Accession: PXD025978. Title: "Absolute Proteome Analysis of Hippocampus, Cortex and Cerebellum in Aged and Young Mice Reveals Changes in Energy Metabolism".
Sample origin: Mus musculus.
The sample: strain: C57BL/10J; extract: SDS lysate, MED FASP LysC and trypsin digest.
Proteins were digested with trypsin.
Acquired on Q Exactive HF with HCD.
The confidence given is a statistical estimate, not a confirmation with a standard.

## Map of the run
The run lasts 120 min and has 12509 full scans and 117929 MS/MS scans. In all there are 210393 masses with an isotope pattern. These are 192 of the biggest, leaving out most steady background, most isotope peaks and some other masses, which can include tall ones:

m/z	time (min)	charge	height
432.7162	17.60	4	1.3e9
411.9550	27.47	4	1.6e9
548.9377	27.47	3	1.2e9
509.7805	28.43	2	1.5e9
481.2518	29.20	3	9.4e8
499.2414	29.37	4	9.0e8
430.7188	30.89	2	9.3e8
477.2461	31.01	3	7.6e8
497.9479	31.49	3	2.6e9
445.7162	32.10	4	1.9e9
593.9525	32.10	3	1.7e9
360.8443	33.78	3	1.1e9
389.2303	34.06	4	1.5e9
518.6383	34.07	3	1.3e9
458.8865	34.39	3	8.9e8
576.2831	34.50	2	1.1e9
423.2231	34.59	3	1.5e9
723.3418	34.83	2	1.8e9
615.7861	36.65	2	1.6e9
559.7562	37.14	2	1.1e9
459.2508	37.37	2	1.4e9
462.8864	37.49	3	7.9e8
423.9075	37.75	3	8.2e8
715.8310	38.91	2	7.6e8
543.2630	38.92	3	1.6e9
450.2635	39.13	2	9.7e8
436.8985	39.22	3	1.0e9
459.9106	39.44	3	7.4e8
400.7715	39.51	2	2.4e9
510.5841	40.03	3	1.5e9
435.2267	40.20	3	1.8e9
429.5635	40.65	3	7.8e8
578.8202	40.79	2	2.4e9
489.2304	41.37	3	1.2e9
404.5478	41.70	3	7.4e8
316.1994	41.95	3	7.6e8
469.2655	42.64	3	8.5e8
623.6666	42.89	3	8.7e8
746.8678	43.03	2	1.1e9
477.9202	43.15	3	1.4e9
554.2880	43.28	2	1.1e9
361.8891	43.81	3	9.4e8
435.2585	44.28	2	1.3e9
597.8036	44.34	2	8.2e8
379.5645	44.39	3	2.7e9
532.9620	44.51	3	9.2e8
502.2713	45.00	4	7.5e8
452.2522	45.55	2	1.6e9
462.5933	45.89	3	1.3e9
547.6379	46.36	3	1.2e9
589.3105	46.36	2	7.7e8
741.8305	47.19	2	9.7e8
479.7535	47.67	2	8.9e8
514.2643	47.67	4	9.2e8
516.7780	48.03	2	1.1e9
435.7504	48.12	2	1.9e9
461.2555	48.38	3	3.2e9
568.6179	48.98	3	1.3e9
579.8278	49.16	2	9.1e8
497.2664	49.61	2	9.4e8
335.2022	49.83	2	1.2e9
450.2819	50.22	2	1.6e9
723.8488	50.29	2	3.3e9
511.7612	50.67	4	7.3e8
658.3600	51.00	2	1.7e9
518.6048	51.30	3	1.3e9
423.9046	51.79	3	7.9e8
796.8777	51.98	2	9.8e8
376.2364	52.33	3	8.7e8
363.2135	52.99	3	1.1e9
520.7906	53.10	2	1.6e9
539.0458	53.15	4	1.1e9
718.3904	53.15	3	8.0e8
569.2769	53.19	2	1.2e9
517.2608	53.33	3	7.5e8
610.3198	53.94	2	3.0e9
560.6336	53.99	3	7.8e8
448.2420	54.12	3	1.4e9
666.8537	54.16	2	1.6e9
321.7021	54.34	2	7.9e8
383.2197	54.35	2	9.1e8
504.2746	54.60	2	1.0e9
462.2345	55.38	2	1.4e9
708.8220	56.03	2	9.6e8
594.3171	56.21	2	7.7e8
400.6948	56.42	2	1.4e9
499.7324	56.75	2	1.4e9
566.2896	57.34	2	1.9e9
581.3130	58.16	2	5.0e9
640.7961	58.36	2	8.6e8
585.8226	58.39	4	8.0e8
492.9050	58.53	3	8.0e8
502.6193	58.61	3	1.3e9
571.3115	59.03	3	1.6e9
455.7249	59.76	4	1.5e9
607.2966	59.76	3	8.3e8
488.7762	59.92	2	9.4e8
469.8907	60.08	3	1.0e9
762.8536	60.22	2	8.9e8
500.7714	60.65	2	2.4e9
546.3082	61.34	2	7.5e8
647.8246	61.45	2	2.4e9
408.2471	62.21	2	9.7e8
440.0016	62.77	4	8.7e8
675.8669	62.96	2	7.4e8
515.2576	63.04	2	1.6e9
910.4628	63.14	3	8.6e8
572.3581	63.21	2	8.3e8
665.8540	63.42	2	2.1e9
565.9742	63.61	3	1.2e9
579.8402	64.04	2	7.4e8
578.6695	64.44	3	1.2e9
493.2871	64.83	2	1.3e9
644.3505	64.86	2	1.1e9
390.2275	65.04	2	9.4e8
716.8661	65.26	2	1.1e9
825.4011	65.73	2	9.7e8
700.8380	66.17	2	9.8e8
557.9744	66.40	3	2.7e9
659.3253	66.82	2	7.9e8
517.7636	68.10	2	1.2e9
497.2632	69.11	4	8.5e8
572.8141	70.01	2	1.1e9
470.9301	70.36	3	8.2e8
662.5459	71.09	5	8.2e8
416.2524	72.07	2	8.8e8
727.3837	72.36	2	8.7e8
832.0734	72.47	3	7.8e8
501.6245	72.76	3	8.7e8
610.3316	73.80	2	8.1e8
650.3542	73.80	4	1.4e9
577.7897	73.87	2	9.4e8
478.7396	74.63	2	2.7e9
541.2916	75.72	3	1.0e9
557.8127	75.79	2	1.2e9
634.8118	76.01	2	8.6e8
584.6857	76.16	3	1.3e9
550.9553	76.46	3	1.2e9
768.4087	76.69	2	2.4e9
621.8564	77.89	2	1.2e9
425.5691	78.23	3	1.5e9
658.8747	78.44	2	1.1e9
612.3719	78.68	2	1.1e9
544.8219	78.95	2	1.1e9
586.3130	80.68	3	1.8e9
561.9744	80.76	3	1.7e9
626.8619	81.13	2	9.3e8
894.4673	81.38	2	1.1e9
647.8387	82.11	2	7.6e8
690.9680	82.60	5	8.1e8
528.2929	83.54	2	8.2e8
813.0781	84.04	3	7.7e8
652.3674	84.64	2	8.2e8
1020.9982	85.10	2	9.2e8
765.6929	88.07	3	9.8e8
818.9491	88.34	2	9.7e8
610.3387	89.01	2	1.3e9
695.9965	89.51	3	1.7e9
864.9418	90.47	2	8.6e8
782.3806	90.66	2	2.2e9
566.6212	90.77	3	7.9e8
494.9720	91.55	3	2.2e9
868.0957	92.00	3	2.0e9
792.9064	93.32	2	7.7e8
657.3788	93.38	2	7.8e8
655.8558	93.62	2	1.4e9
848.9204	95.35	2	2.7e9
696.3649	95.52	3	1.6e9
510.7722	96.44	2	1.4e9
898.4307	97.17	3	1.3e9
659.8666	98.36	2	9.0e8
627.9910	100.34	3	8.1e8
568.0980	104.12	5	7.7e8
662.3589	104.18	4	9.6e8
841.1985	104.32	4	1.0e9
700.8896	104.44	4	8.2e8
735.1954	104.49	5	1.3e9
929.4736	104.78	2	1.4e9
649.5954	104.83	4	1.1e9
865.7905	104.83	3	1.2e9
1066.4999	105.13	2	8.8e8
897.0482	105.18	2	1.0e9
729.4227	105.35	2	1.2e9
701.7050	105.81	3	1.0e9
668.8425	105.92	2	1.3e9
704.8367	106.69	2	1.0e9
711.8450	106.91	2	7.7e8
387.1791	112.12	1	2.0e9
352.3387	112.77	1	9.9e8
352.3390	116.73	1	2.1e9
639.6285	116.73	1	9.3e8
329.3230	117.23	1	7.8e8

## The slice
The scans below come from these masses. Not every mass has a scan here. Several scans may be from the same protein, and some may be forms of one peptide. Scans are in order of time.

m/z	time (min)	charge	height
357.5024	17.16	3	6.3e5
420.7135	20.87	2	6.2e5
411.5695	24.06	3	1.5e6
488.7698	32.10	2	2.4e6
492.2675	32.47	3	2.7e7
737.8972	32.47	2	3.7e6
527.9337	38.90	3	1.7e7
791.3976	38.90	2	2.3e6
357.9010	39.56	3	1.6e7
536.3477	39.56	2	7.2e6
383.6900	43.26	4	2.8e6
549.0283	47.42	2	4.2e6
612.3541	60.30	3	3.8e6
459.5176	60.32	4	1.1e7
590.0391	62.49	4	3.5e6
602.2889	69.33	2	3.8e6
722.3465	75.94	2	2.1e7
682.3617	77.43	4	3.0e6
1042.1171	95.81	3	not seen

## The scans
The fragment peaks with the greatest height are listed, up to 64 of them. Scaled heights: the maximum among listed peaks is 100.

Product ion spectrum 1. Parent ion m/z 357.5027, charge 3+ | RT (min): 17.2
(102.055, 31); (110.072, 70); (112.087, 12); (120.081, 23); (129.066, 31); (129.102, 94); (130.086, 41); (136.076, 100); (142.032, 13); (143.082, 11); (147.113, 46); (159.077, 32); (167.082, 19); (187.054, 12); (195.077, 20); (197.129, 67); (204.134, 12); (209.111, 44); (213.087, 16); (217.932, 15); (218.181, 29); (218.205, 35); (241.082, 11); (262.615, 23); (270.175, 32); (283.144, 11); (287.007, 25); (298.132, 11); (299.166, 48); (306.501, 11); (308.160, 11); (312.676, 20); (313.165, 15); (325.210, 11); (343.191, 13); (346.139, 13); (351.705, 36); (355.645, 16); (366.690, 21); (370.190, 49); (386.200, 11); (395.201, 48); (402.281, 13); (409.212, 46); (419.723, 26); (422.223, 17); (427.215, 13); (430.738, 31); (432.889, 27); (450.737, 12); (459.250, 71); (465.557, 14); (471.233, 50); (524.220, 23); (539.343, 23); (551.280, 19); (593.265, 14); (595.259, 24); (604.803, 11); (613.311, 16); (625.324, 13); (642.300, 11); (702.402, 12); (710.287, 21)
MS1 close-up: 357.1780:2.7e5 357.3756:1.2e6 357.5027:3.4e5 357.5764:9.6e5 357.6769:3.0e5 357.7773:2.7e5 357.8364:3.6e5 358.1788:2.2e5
Sequences that fit: {"ECVDRYTGK": "high, 99%"}
Peak assignments:
102.06  a1+
112.09  imm(R-NH3)
129.10  y1-H2O+
130.09  y1-NH3+
136.08  imm(Y)
147.11  y1+
204.13  y2+
312.68  y5++
370.19  y6++
419.72  y7++
471.23  y8++

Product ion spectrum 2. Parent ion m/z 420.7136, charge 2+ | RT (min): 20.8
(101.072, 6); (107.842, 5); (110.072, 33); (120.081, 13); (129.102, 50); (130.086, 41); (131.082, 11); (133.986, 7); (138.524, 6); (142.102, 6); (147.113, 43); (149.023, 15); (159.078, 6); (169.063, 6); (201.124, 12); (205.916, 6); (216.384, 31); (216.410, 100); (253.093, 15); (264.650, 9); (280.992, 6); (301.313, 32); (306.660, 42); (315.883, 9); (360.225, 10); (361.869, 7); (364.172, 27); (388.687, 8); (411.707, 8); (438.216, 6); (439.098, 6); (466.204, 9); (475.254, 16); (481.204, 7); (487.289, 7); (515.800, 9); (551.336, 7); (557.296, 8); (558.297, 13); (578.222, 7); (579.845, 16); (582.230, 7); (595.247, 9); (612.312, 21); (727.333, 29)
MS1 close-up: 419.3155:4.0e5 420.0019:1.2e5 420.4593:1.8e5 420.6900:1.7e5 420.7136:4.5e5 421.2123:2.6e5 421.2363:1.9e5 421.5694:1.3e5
Sequences that fit: {"LDHDNVK": "high, 99%"}
Peak assignments:
110.07  imm(H)
129.10  y1-H2O+
130.09  y1-NH3+
147.11  y1+
201.12  a2+
253.09  internal DH
306.66  y5++
360.23  y3+
364.17  y6++
411.71  precursor-H2O++
466.20  internal HDNV
475.25  y4+
481.20  b4+
578.22  b5-NH3+
595.25  b5+
612.31  y5+
727.33  y6+

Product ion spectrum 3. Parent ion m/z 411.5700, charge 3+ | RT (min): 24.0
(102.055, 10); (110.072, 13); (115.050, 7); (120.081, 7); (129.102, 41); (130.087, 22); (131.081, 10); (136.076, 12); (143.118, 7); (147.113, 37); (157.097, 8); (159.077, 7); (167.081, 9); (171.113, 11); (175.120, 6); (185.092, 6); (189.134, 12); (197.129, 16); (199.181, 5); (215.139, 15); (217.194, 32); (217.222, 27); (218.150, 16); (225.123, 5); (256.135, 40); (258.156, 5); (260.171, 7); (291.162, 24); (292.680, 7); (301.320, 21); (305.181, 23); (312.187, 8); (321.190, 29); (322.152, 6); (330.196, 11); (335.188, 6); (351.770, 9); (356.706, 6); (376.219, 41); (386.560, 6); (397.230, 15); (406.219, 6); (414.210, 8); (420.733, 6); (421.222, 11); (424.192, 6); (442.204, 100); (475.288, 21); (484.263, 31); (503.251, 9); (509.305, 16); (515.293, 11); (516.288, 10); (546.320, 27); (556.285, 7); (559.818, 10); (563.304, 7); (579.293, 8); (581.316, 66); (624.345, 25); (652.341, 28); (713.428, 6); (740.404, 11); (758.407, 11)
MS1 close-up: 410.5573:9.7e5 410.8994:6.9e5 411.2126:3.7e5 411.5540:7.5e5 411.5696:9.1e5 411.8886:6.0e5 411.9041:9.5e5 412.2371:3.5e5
Sequences that fit: {"GGTTRTLAVASAK": "high, 99%"}
Peak assignments:
115.05  b2+
129.10  y1-H2O+
130.09  y1-NH3+
147.11  y1+
218.15  y2+
305.18  y3+
335.19  b7-H2O++
376.22  y4+
420.73  b9-NH3++
475.29  y5+
509.31  y10++
546.32  y6+
556.29  b6-H2O+
740.40  b8-H2O+
758.41  b8+

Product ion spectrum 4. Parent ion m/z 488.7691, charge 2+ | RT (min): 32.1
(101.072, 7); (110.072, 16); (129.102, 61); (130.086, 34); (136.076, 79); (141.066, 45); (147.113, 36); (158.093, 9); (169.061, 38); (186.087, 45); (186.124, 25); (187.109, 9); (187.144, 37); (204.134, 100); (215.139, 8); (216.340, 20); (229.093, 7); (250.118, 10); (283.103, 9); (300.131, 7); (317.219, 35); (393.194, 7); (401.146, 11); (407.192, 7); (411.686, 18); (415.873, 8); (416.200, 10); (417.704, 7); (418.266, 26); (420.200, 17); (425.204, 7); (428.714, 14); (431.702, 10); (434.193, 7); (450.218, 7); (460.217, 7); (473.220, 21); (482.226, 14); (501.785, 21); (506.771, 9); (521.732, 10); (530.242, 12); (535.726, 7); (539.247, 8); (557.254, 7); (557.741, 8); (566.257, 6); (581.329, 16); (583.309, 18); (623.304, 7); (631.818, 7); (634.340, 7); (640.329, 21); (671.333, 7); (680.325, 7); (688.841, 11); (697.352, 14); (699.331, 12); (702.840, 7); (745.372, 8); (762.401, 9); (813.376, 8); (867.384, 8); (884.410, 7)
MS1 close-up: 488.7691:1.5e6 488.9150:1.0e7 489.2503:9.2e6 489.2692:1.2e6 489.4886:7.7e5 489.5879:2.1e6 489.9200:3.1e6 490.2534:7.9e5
Sequences that fit: {"TLQALSSEK": "medium, 65%", "another sequence or form": "very low, 35%"}
Peak assignments:
101.07  imm(Q)
129.10  y1-H2O+
130.09  y1-NH3+
147.11  y1+
187.14  a2+
215.14  b2+
450.22  y4+
634.34  y6+
745.37  y7-NH3+
762.40  y7+

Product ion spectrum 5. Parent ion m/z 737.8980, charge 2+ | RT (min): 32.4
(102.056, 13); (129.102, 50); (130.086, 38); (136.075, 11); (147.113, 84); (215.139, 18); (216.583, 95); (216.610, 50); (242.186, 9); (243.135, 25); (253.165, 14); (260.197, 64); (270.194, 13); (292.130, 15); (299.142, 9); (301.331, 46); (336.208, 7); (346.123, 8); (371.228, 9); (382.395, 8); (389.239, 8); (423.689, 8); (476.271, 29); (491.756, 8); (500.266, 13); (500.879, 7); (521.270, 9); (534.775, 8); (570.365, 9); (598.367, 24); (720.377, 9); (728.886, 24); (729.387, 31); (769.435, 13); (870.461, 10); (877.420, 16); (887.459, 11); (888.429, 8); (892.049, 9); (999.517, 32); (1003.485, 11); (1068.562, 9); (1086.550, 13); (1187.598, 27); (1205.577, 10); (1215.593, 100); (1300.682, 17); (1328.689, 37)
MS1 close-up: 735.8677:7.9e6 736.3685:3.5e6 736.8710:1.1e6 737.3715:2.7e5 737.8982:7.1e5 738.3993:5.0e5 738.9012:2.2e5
Sequences that fit: {"IRSQIGNTESELK": "high, 99%"}
Peak assignments:
102.06  imm(E)
129.10  y1-H2O+
130.09  y1-NH3+
147.11  y1+
215.14  internal EL-CO
242.19  y2-H2O+
243.14  internal EL
253.17  b2-NH3+
260.20  y2+
270.19  b2+
346.12  internal ESE
371.23  y3-H2O+
389.24  y3+
476.27  y4+
491.76  b9-NH3++
500.27  b9++
534.78  b10-H2O++
598.37  b5+
728.89  precursor-H2O++
729.39  precursor-NH3++
769.44  b7+
877.42  y8+
999.52  b9+
1086.55  b10+
1187.60  y11-H2O+
1215.59  b11+
1300.68  a12+
1328.69  b12+

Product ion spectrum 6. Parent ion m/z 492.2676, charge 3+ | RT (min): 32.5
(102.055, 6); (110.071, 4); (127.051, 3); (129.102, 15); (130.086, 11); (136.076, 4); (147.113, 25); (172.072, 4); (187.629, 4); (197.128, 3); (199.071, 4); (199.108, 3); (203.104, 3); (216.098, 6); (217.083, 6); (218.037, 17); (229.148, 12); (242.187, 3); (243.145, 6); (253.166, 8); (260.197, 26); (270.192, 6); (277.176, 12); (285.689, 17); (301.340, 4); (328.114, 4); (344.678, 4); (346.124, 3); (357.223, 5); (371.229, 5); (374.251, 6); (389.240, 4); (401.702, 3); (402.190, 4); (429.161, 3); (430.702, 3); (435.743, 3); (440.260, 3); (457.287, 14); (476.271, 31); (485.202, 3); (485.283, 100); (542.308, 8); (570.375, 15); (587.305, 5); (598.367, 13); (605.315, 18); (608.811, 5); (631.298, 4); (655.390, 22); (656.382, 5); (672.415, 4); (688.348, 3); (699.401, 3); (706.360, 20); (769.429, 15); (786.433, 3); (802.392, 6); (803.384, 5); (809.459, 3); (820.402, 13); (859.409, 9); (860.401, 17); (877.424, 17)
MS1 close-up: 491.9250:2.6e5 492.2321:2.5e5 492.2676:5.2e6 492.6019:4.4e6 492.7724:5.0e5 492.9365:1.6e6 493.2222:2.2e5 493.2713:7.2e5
Same neutral mass as scan 5, in a different charge state and at about the same time. The peaks in common include that scan's b2+, b5+, b7+, y1+, y2+, y3+, y4+ and y8+.
Sequences that fit: {"IRSQIGNTESELK": "high, 99%"}
Peak assignments:
102.06  imm(E)
129.10  y1-H2O+
130.09  y1-NH3+
147.11  y1+
172.07  internal GN
199.07  internal ES-H2O
216.10  internal SQ
217.08  internal ES
242.19  y2-H2O+
243.15  b4++
253.17  b2-NH3+
260.20  y2+
270.19  b2+
328.11  internal ESE-H2O
344.68  y6-H2O++
346.12  internal ESE
357.22  b3+
371.23  y3-H2O+
389.24  y3+
401.70  y7-H2O++
402.19  y7-NH3++
430.70  y8-NH3++
435.74  b8++
457.29  a4+
476.27  y4+
485.28  b4+
570.38  a5+
587.31  y5-H2O+
598.37  b5+
605.32  y5+
655.39  b6+
688.35  y6-H2O+
706.36  y6+
769.43  b7+
802.39  y7-H2O+
803.38  y7-NH3+
820.40  y7+
859.41  y8-H2O+
860.40  y8-NH3+
877.42  y8+

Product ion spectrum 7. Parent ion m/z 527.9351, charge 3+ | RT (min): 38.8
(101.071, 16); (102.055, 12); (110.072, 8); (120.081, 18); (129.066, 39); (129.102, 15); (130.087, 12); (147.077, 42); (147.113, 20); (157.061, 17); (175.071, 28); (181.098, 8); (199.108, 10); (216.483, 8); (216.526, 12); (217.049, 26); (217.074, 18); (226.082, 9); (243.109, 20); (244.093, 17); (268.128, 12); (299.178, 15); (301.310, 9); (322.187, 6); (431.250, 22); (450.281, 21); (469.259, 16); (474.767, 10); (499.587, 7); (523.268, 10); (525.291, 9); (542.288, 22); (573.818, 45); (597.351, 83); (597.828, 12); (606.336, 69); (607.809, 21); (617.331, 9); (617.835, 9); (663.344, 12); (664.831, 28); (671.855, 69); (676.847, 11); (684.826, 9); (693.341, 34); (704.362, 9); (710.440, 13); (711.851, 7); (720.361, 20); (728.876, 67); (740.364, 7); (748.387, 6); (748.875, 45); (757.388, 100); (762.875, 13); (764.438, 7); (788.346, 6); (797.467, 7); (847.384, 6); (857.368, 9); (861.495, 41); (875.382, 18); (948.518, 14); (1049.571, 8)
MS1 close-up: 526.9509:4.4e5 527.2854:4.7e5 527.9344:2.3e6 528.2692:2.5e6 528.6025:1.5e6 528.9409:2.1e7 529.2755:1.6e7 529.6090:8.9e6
Sequences that fit: {"SSSSSPTSPGSFRGLK": "high, 99%"}
Peak assignments:
120.08  imm(F)
129.10  y1-H2O+
130.09  y1-NH3+
147.08  a2+
147.11  y1+
157.06  b2-H2O+
175.07  b2+
244.09  b3-H2O+
431.25  y8++
474.77  y9++
525.29  y10++
573.82  y11++
617.33  y12++
617.84  y12++ isotope
704.36  y14++
764.44  y7+
847.38  a10+
857.37  b10-H2O+
861.50  y8+
875.38  b10+
948.52  y9+
1049.57  y10+

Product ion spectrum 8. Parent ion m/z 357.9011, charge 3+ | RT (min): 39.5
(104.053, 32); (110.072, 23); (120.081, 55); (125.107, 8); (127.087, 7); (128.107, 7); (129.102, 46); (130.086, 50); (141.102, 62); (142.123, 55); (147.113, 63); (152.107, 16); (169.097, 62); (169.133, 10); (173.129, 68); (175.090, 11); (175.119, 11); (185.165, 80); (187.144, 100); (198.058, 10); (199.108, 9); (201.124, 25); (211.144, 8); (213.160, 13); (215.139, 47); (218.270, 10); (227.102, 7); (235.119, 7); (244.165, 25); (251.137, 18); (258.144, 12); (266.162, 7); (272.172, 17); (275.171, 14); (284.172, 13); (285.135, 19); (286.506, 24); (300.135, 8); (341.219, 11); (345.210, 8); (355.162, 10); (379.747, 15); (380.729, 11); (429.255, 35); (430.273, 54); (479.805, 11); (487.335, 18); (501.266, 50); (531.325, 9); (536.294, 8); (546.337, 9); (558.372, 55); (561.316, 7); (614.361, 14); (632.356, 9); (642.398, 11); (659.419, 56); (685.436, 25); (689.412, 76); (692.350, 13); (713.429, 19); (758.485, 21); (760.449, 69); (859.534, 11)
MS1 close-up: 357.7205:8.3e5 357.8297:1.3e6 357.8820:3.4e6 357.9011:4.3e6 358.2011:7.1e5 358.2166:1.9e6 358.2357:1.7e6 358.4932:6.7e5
Sequences that fit: {"LVTVIRSGVK": "high, 99%"}
Peak assignments:
129.10  y1-H2O+
130.09  y1-NH3+
147.11  y1+
152.11  y3++
185.17  a2+
213.16  b2+
379.75  y7++
430.27  y8++
479.81  y9++
546.34  y5+
642.40  y6-NH3+
659.42  y6+
758.49  y7+
859.53  y8+

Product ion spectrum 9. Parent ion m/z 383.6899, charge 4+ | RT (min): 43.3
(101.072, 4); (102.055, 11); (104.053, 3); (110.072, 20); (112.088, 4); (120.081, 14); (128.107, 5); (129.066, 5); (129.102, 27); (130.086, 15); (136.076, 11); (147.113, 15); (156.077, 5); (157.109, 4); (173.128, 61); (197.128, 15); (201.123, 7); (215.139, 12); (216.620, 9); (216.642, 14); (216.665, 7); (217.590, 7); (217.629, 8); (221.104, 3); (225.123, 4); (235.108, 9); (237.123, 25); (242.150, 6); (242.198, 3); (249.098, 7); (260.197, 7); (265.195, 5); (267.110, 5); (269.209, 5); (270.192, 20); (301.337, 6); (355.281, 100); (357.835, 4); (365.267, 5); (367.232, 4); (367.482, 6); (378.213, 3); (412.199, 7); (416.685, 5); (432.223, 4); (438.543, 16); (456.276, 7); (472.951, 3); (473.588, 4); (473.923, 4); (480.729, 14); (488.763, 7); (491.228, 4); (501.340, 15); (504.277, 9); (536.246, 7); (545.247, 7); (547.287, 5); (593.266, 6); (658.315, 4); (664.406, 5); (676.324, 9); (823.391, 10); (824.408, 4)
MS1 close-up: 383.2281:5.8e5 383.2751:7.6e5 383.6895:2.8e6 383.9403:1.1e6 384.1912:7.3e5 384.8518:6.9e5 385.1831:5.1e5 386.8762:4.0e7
Sequences that fit: {"SIELEHFEERDK": "high, 99%"}
Peak assignments:
102.06  imm(E)
110.07  imm(H)
112.09  imm(R-NH3)
120.08  imm(F)
129.10  y1-H2O+
130.09  y1-NH3+
147.11  y1+
173.13  a2+
201.12  b2+
412.20  y6++
480.73  y7++
536.25  y8-H2O++
545.25  y8++
547.29  y4+
658.32  y5-H2O+
676.32  y5+
823.39  y6+

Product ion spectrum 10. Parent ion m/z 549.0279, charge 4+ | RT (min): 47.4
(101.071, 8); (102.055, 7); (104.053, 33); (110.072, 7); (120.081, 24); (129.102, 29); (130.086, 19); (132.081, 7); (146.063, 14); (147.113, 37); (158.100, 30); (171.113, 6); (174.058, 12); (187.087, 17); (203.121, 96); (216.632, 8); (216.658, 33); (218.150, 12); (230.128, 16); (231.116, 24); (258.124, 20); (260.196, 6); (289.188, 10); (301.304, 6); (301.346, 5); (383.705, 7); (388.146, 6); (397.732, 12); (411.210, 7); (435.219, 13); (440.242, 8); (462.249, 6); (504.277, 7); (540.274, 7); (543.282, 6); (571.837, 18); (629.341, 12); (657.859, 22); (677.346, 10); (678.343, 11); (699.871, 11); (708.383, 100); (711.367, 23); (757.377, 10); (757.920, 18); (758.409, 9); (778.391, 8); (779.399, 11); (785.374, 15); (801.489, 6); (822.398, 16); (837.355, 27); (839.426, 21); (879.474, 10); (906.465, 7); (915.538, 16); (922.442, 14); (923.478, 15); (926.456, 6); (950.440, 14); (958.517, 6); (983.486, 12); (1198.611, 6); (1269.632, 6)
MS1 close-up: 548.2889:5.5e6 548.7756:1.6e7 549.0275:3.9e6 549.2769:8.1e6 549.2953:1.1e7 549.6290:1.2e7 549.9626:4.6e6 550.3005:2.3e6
Sequences that fit: {"QGGRCSPVPGLSSSPSGSPLHGK picked at isotope +1": "low, 40%", "another sequence or form": "low, 60%"}
Peak assignments:
101.07  a1+
110.07  imm(H)
129.10  y1-H2O+
130.09  y1-NH3+
147.11  y1+
440.24  y9++
757.38  a8+
785.37  b8+
879.47  y9+
926.46  b20++

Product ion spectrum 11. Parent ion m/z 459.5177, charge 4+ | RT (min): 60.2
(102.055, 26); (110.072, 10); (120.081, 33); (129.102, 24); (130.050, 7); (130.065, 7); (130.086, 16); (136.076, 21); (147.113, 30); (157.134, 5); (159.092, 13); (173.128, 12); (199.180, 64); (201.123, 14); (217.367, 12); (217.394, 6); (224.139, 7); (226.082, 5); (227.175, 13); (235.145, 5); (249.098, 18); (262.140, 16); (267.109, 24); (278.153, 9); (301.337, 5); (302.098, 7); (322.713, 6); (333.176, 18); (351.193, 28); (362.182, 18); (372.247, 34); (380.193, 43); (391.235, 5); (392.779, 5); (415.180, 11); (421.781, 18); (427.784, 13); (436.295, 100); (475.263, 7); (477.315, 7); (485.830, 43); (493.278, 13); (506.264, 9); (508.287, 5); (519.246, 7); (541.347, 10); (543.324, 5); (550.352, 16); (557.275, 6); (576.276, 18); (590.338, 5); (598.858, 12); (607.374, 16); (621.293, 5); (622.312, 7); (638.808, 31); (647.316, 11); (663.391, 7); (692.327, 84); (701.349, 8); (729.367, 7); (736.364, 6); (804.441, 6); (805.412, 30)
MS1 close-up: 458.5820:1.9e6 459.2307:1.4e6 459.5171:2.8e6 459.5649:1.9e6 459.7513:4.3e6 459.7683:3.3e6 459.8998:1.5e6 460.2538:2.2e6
Sequences that fit: {"EHLIENEVSILRRVK": "high, 99%"}
Peak assignments:
102.06  a1+
110.07  imm(H)
129.10  y1-H2O+
130.09  y1-NH3+
147.11  y1+
173.13  internal SI-CO
201.12  internal SI
249.10  b2-H2O+
267.11  b2+
362.18  b3-H2O+
380.19  b3+
392.78  y6++
427.78  y7-NH3++
436.30  y7++
475.26  b4-H2O+
477.32  y8-NH3++
485.83  y8++
493.28  b4+
550.35  y9++
598.86  y10-NH3++
607.37  y10++
736.36  b6+
Probably mixed in: IIADDLMK, 2+, precursor 459.75. Ions: b2+ 227.18, y2+ 278.15, y3+ 391.24, y4+ 506.26, y5+ 621.29, y6+ 692.33, y7+ 805.41

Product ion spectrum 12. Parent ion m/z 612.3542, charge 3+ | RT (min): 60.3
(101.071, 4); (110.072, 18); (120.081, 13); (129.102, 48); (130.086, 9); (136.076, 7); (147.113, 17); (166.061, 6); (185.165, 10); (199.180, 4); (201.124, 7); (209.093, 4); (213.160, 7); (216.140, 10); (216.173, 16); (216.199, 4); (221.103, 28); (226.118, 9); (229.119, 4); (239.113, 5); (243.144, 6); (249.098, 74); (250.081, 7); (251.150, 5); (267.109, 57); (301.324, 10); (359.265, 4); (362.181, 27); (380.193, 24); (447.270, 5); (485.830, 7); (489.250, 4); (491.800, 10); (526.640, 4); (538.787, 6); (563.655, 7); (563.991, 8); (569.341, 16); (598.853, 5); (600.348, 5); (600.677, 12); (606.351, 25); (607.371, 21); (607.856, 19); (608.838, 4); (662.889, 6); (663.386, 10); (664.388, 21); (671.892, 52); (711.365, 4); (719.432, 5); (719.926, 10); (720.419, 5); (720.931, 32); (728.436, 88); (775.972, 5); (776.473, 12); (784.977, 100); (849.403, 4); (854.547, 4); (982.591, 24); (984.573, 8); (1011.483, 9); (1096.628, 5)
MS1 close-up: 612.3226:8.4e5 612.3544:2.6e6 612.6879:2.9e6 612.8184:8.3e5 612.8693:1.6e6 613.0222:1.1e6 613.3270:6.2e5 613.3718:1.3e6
Same neutral mass as scan 11, at another charge and at about the same time. Shared peaks include that scan's b2+, b3+, y1+, y8++ and y10++.
Sequences that fit: {"EHLIENEVSILRRVK": "fairly high, 90%"}
Peak assignments:
110.07  imm(H)
129.10  y1-H2O+
130.09  y1-NH3+
147.11  y1+
201.12  internal SI
229.12  internal EV
239.11  a2+
249.10  b2-H2O+
251.15  internal HL
267.11  b2+
362.18  b3-H2O+
380.19  b3+
485.83  y8++
569.34  y14+++
598.85  y10-NH3++
606.35  precursor-H2O+++
607.37  y10++
662.89  y11-H2O++
663.39  y11-NH3++
671.89  y11++
719.43  y12-H2O++
719.93  y12-NH3++
728.44  y12++
775.97  y13-H2O++
784.98  y13++

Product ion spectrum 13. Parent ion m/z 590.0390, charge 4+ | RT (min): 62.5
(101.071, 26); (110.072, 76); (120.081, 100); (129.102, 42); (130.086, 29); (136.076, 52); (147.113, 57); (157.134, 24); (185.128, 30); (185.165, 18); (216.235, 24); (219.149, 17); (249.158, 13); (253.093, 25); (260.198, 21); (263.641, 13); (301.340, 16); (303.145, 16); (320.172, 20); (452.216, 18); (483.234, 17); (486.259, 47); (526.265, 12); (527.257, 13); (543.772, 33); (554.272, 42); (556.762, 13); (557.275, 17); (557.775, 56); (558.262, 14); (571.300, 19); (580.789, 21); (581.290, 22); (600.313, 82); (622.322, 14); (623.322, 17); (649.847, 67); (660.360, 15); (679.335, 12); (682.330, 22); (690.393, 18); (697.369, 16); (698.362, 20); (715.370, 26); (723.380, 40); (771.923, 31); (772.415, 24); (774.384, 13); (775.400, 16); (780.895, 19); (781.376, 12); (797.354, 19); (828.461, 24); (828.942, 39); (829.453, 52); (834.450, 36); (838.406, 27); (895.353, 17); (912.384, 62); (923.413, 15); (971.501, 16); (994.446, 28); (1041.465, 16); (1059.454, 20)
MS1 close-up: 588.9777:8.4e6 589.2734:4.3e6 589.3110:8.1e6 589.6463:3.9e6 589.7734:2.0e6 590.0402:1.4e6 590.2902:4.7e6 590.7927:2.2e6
Sequences that fit: {"YRYAQDDFVLDHSECRVLK": "high, 99%"}
Peak assignments:
101.07  imm(Q)
110.07  imm(H)
120.08  imm(F)
129.10  y1-H2O+
130.09  y1-NH3+
136.08  imm(Y)
147.11  y1+
253.09  internal DH
260.20  y2+
303.15  b2-NH3+
320.17  b2+
483.23  b3+
486.26  y8++
543.77  y9++
554.27  b4+
600.31  y10++
649.85  y11++
682.33  b5+
723.38  y12++
780.90  y13++
797.35  b6+
834.45  y7+
838.41  y14++
895.35  b7-NH3+
912.38  b7+
971.50  y8+
1059.45  b8+
Probably mixed in: QDRTLTIVDTGIGM[+15.9949]TK, 3+, precursor 588.98. Ions: y4+ 452.22, y6+ 622.32, b6+ 715.37, b7+ 828.46

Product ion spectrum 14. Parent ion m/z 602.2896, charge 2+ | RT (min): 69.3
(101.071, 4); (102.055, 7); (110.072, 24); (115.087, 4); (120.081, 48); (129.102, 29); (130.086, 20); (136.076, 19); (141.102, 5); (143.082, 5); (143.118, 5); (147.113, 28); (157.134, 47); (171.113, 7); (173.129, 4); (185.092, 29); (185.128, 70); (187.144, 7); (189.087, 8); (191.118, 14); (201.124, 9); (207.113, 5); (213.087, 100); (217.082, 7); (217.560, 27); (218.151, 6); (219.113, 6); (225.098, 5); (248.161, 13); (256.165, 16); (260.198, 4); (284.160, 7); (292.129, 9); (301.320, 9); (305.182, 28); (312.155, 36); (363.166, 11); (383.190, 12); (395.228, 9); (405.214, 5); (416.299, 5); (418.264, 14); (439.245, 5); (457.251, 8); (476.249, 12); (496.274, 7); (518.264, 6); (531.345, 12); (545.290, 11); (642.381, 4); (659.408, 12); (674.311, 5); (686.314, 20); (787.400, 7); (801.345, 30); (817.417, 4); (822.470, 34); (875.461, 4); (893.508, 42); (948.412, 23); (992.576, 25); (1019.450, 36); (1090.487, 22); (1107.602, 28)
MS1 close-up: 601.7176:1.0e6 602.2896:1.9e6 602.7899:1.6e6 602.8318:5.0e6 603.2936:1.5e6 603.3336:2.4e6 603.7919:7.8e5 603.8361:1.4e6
Sequences that fit: {"IAAFDSCTFTK": "high, 99%"}
Peak assignments:
120.08  imm(F)
129.10  y1-H2O+
130.09  y1-NH3+
147.11  y1+
157.13  a2+
185.13  b2+
248.16  y2+
256.17  b3+
395.23  y3+
496.27  y4+
518.26  b5+
686.31  y6+
801.35  y7+
948.41  y8+
1019.45  y9+
1090.49  y10+

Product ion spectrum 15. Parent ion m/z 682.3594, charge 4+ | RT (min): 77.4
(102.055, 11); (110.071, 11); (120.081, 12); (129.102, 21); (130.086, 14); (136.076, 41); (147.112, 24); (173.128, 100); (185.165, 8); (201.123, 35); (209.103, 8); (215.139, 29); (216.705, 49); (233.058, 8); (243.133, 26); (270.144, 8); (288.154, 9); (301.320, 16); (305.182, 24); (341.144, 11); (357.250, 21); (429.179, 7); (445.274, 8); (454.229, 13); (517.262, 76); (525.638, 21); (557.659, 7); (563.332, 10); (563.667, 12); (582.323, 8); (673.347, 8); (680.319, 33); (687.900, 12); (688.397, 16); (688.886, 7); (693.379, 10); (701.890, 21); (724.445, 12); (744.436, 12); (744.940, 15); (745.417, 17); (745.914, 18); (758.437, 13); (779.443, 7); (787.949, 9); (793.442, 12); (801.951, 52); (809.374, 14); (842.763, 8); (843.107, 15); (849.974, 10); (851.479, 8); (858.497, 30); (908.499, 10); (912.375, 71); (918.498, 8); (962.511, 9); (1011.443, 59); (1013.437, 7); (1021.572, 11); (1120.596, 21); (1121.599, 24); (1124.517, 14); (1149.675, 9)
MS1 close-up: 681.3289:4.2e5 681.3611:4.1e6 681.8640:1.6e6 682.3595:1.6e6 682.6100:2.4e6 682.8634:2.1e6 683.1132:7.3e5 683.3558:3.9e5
Sequences that fit: {"SLSIVHRDIKPENLLVCEYPDGTK": "high, 99%"}
Peak assignments:
102.06  imm(E)
110.07  imm(H)
129.10  y1-H2O+
130.09  y1-NH3+
136.08  imm(Y)
147.11  y1+
173.13  a2+
201.12  b2+
233.06  internal CE
270.14  b3-H2O+
288.15  b3+
305.18  y3+
341.14  internal PEN
454.23  internal PENL
517.26  y5+
680.32  y6+
688.40  b12++
745.42  b13++
745.91  b13++ isotope
793.44  b14-NH3++
801.95  b14++
809.37  y7+
842.76  y22+++
849.97  b15-NH3++
858.50  b15++
908.50  b8+
912.38  y8+
1011.44  y9+
1021.57  b9+
1124.52  y10+
1149.68  b10+

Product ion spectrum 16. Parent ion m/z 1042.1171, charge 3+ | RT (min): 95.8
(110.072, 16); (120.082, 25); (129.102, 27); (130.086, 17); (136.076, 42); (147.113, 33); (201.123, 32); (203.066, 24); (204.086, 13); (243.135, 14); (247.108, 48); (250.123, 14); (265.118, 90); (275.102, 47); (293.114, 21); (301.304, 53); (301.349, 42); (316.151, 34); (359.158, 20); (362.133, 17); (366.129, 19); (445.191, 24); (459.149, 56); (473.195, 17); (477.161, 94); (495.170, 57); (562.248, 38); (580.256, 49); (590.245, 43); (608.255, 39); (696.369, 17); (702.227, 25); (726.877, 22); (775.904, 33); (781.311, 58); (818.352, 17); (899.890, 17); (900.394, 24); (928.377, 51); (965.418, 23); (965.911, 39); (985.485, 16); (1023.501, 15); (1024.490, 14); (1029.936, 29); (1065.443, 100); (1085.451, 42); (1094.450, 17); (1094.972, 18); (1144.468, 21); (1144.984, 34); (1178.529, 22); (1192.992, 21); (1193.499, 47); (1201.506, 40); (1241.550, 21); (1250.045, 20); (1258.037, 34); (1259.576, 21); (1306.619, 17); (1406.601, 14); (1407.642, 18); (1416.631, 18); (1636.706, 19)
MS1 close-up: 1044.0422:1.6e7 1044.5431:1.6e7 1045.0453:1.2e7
Sequences that fit: {"EYSDIINTQEMYNDDLIHFSNSENCK picked at isotope +2": "high, 99%"}
Peak assignments:
110.07  imm(H)
120.08  imm(F)
129.10  y1-H2O+
130.09  y1-NH3+
136.08  imm(Y)
147.11  y1+
203.07  internal SD
247.11  y4++
250.12  y2+
265.12  a2+
275.10  b2-H2O+
293.11  b2+
316.15  internal SDI
359.16  internal TQE
362.13  b3-H2O+
366.13  internal YSD
477.16  b4-H2O+
495.17  b4+
590.25  b5-H2O+
608.26  b5+
781.31  y7+
818.35  y14++
899.89  y15++
900.39  y15++ isotope
928.38  y8+
965.42  y16++
965.91  y16++ isotope
1029.94  y17++
1065.44  y9+
1085.45  y18-NH3++
1144.47  y19++
1178.53  y10+
1192.99  y20-NH3++
1193.50  y20-NH3++ isotope
1201.51  y20++
1258.04  y21++
1406.60  y24-H2O++

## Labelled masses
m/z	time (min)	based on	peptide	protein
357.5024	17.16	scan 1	ECVDRYTGK	Dclk2
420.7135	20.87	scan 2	LDHDNVK	Gdap1
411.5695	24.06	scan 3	GGTTRTLAVASAK	Dclk2
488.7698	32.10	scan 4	TLQALSSEK (uncertain)	Dclk2, if the peptide is right
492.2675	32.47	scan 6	IRSQIGNTESELK	Gdap1
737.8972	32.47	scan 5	IRSQIGNTESELK	Gdap1
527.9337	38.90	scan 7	SSSSSPTSPGSFRGLK	Dclk2
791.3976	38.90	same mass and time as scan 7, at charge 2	SSSSSPTSPGSFRGLK	Dclk2
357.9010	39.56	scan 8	LVTVIRSGVK	Dclk2
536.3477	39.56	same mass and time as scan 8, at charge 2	LVTVIRSGVK	Dclk2
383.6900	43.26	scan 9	SIELEHFEERDK	Dclk2
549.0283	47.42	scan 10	QGGRCSPVPGLSSSPSGSPLHGK picked at isotope +1 (only a guess)	Bcas3, if the peptide is right
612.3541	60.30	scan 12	EHLIENEVSILRRVK	Dclk2
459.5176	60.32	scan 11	EHLIENEVSILRRVK	Dclk2
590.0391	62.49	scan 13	YRYAQDDFVLDHSECRVLK	Dclk2
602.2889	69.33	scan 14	IAAFDSCTFTK	Bcas3
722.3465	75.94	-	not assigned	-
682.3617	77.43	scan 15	SLSIVHRDIKPENLLVCEYPDGTK	Dclk2
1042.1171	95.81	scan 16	EYSDIINTQEMYNDDLIHFSNSENCK picked at isotope +2	Apba2

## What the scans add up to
- Scans 1, 3, 7, 8, 9, 11, 12, 13 and 15: 8 peptides of Serine/threonine-protein kinase DCLK2 (Dclk2, Q6PGN3). These scans cover residues 6-17, 171-183, 197-206, 273-291, 336-351, 409-417, 433-447 and 507-530 of its 756 residues. Scan 4 may belong here too.
- Scans 2, 5 and 6: 2 peptides of Ganglioside-induced differentiation-associated protein 1 (Gdap1, O88741). These scans cover residues 160-172 and 197-203 of its 358 residues.